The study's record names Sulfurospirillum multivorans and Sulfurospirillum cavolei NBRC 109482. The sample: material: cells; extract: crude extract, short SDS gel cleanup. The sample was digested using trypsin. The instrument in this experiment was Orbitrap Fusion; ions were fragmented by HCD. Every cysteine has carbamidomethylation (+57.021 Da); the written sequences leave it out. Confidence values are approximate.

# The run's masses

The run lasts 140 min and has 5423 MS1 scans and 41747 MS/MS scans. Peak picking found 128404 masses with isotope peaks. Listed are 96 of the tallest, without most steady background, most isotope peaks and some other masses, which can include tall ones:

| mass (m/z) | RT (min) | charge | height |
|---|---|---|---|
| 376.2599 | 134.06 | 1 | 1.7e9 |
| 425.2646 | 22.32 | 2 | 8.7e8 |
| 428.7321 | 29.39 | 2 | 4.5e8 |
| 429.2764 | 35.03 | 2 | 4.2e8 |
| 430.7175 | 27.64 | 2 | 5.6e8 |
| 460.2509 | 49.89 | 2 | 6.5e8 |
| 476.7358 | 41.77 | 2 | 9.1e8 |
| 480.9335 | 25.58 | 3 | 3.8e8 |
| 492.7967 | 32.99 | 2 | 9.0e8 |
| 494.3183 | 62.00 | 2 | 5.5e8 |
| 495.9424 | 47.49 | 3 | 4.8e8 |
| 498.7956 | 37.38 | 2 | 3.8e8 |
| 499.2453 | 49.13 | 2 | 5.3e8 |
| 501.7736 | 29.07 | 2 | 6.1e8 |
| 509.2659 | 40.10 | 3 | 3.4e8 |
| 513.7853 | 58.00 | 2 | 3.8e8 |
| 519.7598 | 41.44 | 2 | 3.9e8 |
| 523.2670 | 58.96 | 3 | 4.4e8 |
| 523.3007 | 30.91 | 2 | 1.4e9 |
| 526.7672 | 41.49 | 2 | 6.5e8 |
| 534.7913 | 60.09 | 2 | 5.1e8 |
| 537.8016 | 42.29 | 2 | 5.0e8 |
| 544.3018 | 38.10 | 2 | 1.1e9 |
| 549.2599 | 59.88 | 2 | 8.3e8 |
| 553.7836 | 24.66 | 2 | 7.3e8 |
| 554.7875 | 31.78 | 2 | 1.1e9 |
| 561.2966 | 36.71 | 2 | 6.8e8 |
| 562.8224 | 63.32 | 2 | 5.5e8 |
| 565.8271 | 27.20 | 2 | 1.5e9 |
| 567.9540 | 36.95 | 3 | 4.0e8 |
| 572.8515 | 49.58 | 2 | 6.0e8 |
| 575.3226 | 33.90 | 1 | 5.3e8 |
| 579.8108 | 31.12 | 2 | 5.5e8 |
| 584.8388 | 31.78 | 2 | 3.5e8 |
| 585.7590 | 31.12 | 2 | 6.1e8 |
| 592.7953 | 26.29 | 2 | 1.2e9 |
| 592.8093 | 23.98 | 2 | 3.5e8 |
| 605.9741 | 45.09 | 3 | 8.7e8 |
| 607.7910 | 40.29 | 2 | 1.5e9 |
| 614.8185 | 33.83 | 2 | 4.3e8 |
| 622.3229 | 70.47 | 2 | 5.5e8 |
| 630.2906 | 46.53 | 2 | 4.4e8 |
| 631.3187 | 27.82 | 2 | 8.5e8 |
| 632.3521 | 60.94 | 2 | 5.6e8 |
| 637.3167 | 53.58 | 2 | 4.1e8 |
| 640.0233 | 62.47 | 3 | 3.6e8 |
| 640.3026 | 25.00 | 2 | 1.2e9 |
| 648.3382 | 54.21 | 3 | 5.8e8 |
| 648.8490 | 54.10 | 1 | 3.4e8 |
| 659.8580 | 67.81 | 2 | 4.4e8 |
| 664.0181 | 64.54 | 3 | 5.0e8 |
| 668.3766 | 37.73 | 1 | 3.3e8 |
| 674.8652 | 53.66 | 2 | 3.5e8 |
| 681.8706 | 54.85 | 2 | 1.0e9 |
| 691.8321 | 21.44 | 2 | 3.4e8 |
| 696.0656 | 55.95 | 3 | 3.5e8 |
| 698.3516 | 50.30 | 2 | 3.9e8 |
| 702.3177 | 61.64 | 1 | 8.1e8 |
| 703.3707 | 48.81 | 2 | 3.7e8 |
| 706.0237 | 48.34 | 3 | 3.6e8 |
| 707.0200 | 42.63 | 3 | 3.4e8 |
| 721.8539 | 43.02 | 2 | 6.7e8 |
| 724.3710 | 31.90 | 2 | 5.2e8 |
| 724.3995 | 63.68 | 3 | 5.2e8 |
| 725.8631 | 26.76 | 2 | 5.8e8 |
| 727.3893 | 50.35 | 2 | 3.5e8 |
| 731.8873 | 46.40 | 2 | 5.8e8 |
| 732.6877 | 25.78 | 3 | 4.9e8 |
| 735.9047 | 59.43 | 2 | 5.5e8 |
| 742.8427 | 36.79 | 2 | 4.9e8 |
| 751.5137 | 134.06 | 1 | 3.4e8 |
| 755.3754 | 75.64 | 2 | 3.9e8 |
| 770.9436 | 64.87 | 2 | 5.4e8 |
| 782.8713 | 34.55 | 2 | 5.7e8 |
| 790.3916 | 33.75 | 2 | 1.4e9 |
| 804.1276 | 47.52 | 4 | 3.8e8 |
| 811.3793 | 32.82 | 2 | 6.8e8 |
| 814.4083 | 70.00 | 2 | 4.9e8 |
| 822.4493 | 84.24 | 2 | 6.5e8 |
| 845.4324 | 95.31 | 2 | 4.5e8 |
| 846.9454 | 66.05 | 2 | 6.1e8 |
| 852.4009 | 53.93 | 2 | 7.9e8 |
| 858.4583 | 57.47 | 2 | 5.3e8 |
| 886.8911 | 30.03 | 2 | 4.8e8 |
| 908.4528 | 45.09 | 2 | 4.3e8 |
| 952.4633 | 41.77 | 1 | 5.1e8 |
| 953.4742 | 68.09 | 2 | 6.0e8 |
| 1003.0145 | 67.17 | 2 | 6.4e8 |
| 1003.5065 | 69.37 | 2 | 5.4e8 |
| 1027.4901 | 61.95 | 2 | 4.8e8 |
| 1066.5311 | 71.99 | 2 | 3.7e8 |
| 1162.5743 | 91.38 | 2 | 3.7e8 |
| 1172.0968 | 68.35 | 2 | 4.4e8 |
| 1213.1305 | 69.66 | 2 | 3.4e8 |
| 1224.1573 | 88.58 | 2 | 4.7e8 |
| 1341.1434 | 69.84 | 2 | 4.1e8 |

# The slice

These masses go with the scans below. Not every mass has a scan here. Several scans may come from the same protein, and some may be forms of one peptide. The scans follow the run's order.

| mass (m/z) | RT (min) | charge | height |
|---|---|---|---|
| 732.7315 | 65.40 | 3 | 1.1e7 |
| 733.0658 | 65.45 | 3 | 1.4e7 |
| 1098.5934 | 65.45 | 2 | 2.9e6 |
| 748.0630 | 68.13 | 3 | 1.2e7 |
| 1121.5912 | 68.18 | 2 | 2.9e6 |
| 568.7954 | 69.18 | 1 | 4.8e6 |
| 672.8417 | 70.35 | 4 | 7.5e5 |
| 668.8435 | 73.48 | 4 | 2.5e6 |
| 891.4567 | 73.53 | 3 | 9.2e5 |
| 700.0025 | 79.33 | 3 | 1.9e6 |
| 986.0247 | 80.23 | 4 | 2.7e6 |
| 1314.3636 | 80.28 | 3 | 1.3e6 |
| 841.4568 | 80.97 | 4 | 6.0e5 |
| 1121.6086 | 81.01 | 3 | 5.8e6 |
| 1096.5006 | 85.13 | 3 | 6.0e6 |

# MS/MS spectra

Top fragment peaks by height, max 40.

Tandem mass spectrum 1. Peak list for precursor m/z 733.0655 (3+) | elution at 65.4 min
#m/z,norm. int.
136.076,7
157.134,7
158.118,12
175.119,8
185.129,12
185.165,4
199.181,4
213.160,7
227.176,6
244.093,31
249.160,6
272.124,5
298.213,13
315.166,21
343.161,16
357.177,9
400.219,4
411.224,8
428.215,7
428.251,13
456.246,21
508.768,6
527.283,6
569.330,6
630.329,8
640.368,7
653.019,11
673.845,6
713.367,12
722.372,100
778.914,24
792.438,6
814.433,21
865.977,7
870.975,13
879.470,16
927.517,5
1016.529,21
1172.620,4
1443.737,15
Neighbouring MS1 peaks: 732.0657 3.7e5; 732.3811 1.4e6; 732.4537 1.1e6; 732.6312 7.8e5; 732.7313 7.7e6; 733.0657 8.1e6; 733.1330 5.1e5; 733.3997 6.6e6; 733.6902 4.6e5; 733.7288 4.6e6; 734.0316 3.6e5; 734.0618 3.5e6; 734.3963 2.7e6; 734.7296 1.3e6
Fragment ions: y1 175.119, y7 792.438, y8 879.470, y9 1016.529, y9^2 508.768, y11 1172.620, y12^2 630.329, y13^2 673.845, y14 1443.737, y14^2 722.372, y15^2 778.914, y16^2 814.433, y17^2 870.975, y18^2 927.517, b3 244.093, b4 343.161, b5 456.246, b6 569.330, b7 640.368, y14-H2O^2 713.367, a4 315.166, a5 428.251, int IA-CO 157.134, int IA 185.129, int VL-CO 185.165, int LI-CO 199.181, int VL 213.160, int LI 227.176, int GDV 272.124, int LIA 298.213, int PSSGV 428.215
Proposed peptides: {"AGDVLIALPSSGVHSNGFSLVR with an M+1 precursor": "99%"}

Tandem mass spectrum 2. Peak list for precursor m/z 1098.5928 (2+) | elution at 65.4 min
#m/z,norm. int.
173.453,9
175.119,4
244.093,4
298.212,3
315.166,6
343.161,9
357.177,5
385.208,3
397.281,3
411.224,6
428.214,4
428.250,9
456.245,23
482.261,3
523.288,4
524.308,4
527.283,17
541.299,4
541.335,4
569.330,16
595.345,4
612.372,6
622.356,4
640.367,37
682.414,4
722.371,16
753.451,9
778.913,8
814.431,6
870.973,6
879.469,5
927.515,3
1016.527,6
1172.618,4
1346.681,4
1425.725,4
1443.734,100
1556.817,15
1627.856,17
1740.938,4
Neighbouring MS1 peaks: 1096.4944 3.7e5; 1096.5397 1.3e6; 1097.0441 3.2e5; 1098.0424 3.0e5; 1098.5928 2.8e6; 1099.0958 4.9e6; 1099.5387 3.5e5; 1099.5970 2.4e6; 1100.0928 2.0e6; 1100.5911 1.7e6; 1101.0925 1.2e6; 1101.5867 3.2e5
Fragment ions: y1 175.119, y8 879.469, y9 1016.527, y11 1172.618, y13 1346.681, y14 1443.734, y14^2 722.371, y15 1556.817, y15^2 778.913, y16 1627.856, y16^2 814.431, y17 1740.938, y17^2 870.973, y18^2 927.515, b3 244.093, b4 343.161, b5 456.245, b6 569.330, b7 640.367, b8 753.451, y14-H2O 1425.725, b7-H2O 622.356, a4 315.166, a5 428.250, a6 541.335, a7 612.372, int LIA 298.212, int GDVL 385.208, int VLIA 397.281, int PSSGV 428.214
Proposed peptides: {"AGDVLIALPSSGVHSNGFSLVR": "99%"}

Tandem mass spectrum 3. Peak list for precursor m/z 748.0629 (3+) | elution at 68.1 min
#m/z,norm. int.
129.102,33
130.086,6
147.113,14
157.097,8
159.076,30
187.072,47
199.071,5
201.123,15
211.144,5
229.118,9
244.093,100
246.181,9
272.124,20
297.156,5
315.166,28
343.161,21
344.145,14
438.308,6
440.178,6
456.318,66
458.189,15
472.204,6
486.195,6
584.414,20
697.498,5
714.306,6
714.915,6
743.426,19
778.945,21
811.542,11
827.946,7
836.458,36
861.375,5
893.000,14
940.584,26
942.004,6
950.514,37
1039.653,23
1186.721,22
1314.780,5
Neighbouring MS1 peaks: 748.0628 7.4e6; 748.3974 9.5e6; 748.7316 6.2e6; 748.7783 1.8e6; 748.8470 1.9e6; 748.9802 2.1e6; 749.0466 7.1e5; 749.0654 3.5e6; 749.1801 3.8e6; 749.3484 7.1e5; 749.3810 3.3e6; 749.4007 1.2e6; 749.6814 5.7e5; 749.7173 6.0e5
Fragment ions: y1 147.113, y2 246.181, y4 456.318, y5 584.414, y6 697.498, y7 811.542, y8 940.584, y9 1039.653, y10 1186.721, y11 1314.780, y12^2 714.915, y13^2 743.426, y14^2 778.945, y15^2 836.458, y16^2 893.000, y17^2 950.514, b2 187.072, b3 244.093, b4 343.161, b5 458.189, y1-H2O 129.102, y1-NH3 130.086, y4-H2O 438.308, y15-NH3^2 827.946, y17-NH3^2 942.004, b5-H2O 440.178, a2 159.076, a4 315.166, int GV 157.097, int DI-CO 201.123, int PL 211.144, int DI 229.118, int GVD 272.124, int DID 344.145
Proposed peptides: {"DAGVDIDAGNQFVENIKPLVK": "99%"}

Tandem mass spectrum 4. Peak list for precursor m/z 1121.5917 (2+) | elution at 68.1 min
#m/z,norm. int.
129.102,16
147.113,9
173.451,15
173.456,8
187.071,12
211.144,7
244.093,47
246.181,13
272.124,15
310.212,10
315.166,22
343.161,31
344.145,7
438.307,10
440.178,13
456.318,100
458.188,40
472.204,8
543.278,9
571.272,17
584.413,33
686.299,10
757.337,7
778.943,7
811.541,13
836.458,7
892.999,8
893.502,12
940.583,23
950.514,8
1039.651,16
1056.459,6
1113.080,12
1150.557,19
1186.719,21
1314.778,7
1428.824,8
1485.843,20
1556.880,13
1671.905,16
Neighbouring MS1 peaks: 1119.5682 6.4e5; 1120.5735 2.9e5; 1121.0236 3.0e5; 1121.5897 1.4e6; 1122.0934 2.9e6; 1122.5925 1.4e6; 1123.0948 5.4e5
The same neutral mass as scan 3, at another charge and at about the same time. Shared peaks include scan 3's y8, y9, y10, y11, y14^2, y15^2, y16^2 and y17^2.
Fragment ions: y1 147.113, y2 246.181, y4 456.318, y5 584.413, y7 811.541, y8 940.583, y9 1039.651, y10 1186.719, y11 1314.778, y12 1428.824, y13 1485.843, y14 1556.880, y14^2 778.943, y15 1671.905, y15^2 836.458, y16^2 892.999, y17^2 950.514, b2 187.071, b3 244.093, b4 343.161, b5 458.188, b6 571.272, b7 686.299, b8 757.337, b11 1056.459, y1-H2O 129.102, y4-H2O 438.307, b5-H2O 440.178, a4 315.166, a6 543.278, parent-NH3^2 1113.080, int PL 211.144, int GVD 272.124, int PLV 310.212, int DID 344.145, y16^2 M+1 893.502
Proposed peptides: {"DAGVDIDAGNQFVENIKPLVK": "99%"}

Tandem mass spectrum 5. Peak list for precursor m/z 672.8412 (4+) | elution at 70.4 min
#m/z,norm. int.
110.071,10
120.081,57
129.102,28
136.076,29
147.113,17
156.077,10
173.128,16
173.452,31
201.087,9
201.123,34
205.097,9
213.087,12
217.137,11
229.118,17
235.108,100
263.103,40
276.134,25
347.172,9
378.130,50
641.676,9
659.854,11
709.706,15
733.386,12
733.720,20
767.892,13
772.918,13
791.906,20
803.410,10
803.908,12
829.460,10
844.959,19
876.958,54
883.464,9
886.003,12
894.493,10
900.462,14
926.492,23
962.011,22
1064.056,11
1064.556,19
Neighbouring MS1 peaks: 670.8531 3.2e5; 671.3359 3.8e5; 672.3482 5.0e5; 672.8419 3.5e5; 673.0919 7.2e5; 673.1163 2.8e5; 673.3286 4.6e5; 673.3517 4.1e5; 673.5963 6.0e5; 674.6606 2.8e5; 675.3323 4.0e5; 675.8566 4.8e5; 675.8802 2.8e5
Fragment ions: y1 147.113, y13^2 791.906, y15^2 876.958, y16^2 926.492, y17^2 962.011, y17^3 641.676, y19^2 1064.056, y19^3 709.706, y20^3 733.386, b2 263.103, b3 378.130, y1-H2O 129.102, y15-CH4SO^2 844.959, y16-CH4SO^2 894.493, a2 235.108, int AE 201.087, int DL-CO 201.123, int GF 205.097, int DL 229.118, int AGF 276.134, int AGFA 347.172, Imm-H 110.071, Imm-F 120.081, y20^3 M+1 733.720, y19^2 M+1 1064.556
Proposed peptides: {"DFDLAGFAVGIAEKDEM[+15.9949]NRLPHVK": "90%"}

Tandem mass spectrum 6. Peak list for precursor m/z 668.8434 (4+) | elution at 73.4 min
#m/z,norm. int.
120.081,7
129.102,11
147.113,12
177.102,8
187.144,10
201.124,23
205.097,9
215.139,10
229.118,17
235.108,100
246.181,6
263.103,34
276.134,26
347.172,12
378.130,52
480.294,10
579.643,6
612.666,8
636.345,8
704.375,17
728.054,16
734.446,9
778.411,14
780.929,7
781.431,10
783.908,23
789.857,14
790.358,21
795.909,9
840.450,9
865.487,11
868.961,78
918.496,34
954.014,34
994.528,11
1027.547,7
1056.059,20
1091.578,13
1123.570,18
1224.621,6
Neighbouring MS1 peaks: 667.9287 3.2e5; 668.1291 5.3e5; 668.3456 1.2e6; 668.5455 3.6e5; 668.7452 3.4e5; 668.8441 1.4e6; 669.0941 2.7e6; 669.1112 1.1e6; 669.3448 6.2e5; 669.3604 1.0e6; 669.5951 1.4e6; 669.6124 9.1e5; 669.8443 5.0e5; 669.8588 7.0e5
Relative to scan 5, the neutral mass is about 15.99 Da lighter. Recurring here: scan 5's b2, b3 and y1. Shifted by that mass, divided by the ion's charge: that scan's y13^2 to 783.908, y15^2 to 868.961, y16^2 to 918.496, y17^2 to 954.014, y17^3 to 636.345.
Fragment ions: y1 147.113, y2 246.181, y4 480.294, y13^2 783.908, y14^2 840.450, y15^2 868.961, y15^3 579.643, y16^2 918.496, y16^3 612.666, y17^2 954.014, y17^3 636.345, y18^2 1027.547, y19^2 1056.059, y19^3 704.375, y20^2 1091.578, y20^3 728.054, b2 263.103, b3 378.130, y1-H2O 129.102, a2 235.108, int GF-CO 177.102, int DL-CO 201.124, int GF 205.097, int DL 229.118, int AGF 276.134, int AGFA 347.172, Imm-F 120.081
Proposed peptides: {"DFDLAGFAVGIAEKDEMNRLPHVK": "99%"}

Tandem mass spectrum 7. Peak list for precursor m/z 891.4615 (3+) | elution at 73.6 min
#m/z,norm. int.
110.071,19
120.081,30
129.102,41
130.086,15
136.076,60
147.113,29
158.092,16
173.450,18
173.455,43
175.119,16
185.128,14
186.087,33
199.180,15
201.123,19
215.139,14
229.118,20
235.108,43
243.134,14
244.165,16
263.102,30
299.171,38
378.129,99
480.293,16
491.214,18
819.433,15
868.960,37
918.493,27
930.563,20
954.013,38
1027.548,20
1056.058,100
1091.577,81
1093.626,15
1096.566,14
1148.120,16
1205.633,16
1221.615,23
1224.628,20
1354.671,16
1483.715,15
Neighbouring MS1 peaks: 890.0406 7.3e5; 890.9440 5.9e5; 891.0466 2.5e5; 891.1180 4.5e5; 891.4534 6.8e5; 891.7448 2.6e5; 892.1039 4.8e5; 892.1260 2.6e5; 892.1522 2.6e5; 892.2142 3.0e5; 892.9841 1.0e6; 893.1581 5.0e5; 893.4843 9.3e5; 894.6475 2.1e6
The same neutral mass as scan 6, at another charge and at about the same time. Recurring here: that scan's y1, y4, y15^2, y16^2, y17^2, y18^2, y19^2 and y20^2.
Fragment ions: y1 147.113, y4 480.293, y15^2 868.960, y16^2 918.493, y17^2 954.013, y18^2 1027.548, y19^2 1056.058, y20^2 1091.577, y21^2 1148.120, y22^2 1205.633, b2 263.102, b3 378.129, b4 491.214, y1-H2O 129.102, y1-NH3 130.086, y10-NH3 1221.615, a2 235.108, int LA 185.128, int DL-CO 201.123, int DL 229.118, Imm-H 110.071, Imm-F 120.081
Proposed peptides: {"DFDLAGFAVGIAEKDEMNRLPHVK": "90%"}

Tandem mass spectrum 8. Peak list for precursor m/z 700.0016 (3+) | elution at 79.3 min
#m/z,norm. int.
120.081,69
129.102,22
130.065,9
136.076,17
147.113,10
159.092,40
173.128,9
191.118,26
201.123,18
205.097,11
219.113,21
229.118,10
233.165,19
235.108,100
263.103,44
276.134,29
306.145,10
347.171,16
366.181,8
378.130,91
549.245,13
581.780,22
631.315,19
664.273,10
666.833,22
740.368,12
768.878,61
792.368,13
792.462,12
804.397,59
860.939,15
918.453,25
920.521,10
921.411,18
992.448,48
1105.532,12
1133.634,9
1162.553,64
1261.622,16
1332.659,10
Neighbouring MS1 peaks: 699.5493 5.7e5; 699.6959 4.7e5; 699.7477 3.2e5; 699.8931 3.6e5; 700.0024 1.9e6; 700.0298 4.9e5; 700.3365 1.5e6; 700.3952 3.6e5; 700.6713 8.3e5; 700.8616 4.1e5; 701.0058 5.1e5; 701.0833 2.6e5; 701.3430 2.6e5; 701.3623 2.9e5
Compared with scan 6, this peptide measures about 574.36 Da lighter. Recurring here: scan 6's b2 and b3. Shifted by that mass, divided by the ion's charge: that scan's y15^2 to 581.780 (y10^2 here), y16^2 to 631.315 (y11^2 here), y17^2 to 666.833 (y12^2 here), y18^2 to 740.368 (y13^2 here), y19^2 to 768.878 (y14^2 here).
Fragment ions: y4 549.245, y5 664.273, y6 792.368, y7 921.411, y8 992.448, y9 1105.532, y10 1162.553, y10^2 581.780, y11 1261.622, y11^2 631.315, y12 1332.659, y12^2 666.833, y13^2 740.368, y14^2 768.878, y15^2 804.397, y16^2 860.939, y17^2 918.453, b2 263.103, b3 378.130, a2 235.108, int FA-CO 191.118, int DL-CO 201.123, int GF 205.097, int FA 219.113, int DL 229.118, int AGF 276.134, int AGFA 347.171, Imm-F 120.081
Proposed peptides: {"DFDLAGFAVGIAEKDEMNR": "99%"}

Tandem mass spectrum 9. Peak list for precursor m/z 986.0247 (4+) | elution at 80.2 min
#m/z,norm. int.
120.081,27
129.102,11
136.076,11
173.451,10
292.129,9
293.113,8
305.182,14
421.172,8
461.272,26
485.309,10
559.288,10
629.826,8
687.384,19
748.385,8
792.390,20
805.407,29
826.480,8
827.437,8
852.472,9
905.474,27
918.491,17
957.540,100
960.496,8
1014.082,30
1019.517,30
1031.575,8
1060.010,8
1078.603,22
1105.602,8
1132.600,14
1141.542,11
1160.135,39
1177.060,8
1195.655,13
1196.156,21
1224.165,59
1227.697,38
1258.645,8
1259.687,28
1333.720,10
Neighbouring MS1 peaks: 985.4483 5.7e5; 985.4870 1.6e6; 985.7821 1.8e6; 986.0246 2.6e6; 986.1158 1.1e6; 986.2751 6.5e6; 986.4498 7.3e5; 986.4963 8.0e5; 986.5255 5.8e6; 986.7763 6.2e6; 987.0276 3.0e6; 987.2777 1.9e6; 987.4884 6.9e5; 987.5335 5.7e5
Fragment ions: y3 305.182, y5 461.272, y8 748.385, y9 805.407, y10 918.491, y11 1031.575, y13 1227.697, y17^2 852.472, y19^2 957.540, y20^2 1014.082, y21^2 1078.603, y22^2 1160.135, y23^2 1195.655, y24^2 1224.165, y25^2 1259.687, b7 792.390, b8 905.474, b10 1019.517, b11 1132.600, y1-H2O 129.102, b13-H2O 1258.645, b13-H2O^2 629.826, int YQ 292.129, int YE 293.113, int GAYE 421.172, int PLGYQ 559.288, int PLGYQK 687.384, Imm-F 120.081, Imm-Y 136.076, y23^2 M+1 1196.156
Proposed peptides: {"STFDKNVIGGIGSFAGAYELPLGYQKPVILGATDGVGTK": "99%"}

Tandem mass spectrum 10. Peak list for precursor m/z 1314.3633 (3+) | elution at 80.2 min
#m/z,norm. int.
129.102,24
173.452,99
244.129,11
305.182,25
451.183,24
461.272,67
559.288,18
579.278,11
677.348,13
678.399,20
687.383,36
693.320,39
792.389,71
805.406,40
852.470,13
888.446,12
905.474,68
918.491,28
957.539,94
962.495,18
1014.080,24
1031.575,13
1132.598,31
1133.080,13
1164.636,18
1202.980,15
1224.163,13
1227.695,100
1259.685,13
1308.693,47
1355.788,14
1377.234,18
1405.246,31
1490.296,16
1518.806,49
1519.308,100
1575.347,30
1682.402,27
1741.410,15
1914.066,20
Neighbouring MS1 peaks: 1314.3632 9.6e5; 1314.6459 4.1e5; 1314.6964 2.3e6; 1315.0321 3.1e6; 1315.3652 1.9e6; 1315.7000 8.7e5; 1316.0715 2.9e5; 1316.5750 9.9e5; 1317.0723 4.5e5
The same neutral mass as scan 9, at another charge and at about the same time. Shared peaks include scan 9's y10, y11, y13, y17^2, y19^2, y20^2, y24^2 and y25^2.
Fragment ions: y3 305.182, y5 461.272, y7 677.348, y9 805.406, y10 918.491, y11 1031.575, y13 1227.695, y14 1355.788, y14^2 678.399, y17^2 852.470, y19 1914.066, y19^2 957.539, y20^2 1014.080, y24^2 1224.163, y25^2 1259.685, y28^2 1405.246, y30^2 1490.296, y31^2 1518.806, y32^2 1575.347, b4 451.183, b5 579.278, b6 693.320, b7 792.389, b8 905.474, b9 962.495, b11 1132.598, y1-H2O 129.102, b8-NH3 888.446, parent-NH3^3 1308.693, int DK 244.129, int PLGYQ 559.288, int PLGYQK 687.383, y31^2 M+1 1519.308
Proposed peptides: {"STFDKNVIGGIGSFAGAYELPLGYQKPVILGATDGVGTK": "99%"}

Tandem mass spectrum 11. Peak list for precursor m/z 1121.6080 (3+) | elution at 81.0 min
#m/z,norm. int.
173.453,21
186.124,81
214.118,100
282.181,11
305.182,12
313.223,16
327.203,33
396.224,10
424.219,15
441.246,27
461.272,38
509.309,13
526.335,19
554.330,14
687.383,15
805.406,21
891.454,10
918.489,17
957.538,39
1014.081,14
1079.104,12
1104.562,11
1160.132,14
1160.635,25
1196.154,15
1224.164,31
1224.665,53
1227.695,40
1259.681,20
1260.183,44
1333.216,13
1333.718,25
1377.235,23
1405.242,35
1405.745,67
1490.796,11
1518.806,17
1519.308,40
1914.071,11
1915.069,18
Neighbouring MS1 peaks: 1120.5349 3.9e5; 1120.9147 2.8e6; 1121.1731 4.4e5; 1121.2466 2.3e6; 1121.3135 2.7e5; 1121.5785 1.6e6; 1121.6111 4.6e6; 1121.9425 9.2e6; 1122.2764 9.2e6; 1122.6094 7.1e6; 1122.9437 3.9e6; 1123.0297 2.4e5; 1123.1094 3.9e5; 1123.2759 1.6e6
Against scan 10, the neutral mass is about 578.27 Da lighter. Shared peaks include that scan's y13, y19, y19^2, y20^2, y24^2, y25^2, y28^2 and y31^2. Moved by the same mass: scan 10's b7 to 214.118 (b2 here), b8 to 327.203 (b3 here), b11 to 554.330 (b6 here).
Fragment ions: y3 305.182, y5 461.272, y9 805.406, y10 918.489, y13 1227.695, y19 1914.071, y19^2 957.538, y20^2 1014.081, y22^2 1160.132, y24^2 1224.164, y25^2 1259.681, y26^2 1333.216, y28^2 1405.242, y31^2 1518.806, b2 214.118, b3 327.203, b5 441.246, b6 554.330, b5-NH3 424.219, a2 186.124, a6 526.335, int PLGYQK 687.383, y22^2 M+1 1160.635, y24^2 M+1 1224.665, y25^2 M+1 1260.183, y26^2 M+1 1333.718, y28^2 M+1 1405.745, y31^2 M+1 1519.308, y19 M+1 1915.069
Proposed peptides: {"NVIGGIGSFAGAYELPLGYQKPVILGATDGVGTK": "90%"}

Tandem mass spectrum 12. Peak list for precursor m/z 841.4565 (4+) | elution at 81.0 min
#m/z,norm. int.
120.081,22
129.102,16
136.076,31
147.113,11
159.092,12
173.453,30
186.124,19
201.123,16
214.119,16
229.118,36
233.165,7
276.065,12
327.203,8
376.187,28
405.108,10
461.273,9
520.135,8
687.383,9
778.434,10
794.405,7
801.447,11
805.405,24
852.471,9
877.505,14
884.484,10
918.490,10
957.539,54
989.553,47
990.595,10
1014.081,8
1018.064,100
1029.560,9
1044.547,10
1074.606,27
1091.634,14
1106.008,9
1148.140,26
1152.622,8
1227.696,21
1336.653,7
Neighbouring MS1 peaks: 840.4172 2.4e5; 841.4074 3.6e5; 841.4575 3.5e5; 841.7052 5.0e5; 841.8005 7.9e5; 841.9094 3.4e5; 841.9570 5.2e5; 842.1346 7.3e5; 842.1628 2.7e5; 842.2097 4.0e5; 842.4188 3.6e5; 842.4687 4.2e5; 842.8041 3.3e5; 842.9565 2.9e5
Same neutral mass as scan 11, at another charge and at about the same time. Recurring here: scan 11's b2, b3, y5, y9, y10, y13, y19^2 and y20^2.
Fragment ions: y1 147.113, y5 461.273, y9 805.405, y10 918.490, y13 1227.696, y17^2 852.471, y19^2 957.539, y20^2 1014.081, b2 214.119, b3 327.203, b12 1044.547, b14 1336.653, y1-H2O 129.102, a2 186.124, int PLGYQK 687.383, Imm-F 120.081, Imm-Y 136.076
Proposed peptides: {"NVIGGIGSFAGAYELPLGYQKPVILGATDGVGTK": "90%"}

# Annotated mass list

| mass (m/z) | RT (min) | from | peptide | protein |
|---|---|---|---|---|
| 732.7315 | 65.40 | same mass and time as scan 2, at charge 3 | AGDVLIALPSSGVHSNGFSLVR | purM |
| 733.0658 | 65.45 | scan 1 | AGDVLIALPSSGVHSNGFSLVR with an M+1 precursor | purM |
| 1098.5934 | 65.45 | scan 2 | AGDVLIALPSSGVHSNGFSLVR | purM |
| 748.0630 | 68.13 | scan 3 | DAGVDIDAGNQFVENIKPLVK | purM |
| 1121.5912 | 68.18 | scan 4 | DAGVDIDAGNQFVENIKPLVK | purM |
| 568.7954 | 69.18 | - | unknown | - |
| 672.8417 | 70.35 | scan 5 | DFDLAGFAVGIAEKDEM[+15.9949]NRLPHVK | purM |
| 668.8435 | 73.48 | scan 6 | DFDLAGFAVGIAEKDEMNRLPHVK | purM |
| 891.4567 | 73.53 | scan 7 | DFDLAGFAVGIAEKDEMNRLPHVK | purM |
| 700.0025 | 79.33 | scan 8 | DFDLAGFAVGIAEKDEMNR | purM |
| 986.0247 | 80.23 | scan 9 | STFDKNVIGGIGSFAGAYELPLGYQKPVILGATDGVGTK | purM |
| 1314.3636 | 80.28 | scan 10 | STFDKNVIGGIGSFAGAYELPLGYQKPVILGATDGVGTK | purM |
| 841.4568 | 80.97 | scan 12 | NVIGGIGSFAGAYELPLGYQKPVILGATDGVGTK | purM |
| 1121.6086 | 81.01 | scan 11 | NVIGGIGSFAGAYELPLGYQKPVILGATDGVGTK | purM |
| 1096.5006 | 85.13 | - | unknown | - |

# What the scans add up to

- Scans 1, 2, 3, 4, 5, 6, 7, 8, 9, 10, 11 and 12: 6 peptides of Phosphoribosylformylglycinamidine cyclo-ligase (purM, A0AA86AKT1). These scans cover residues 8-67 and 150-195 of its 331 residues.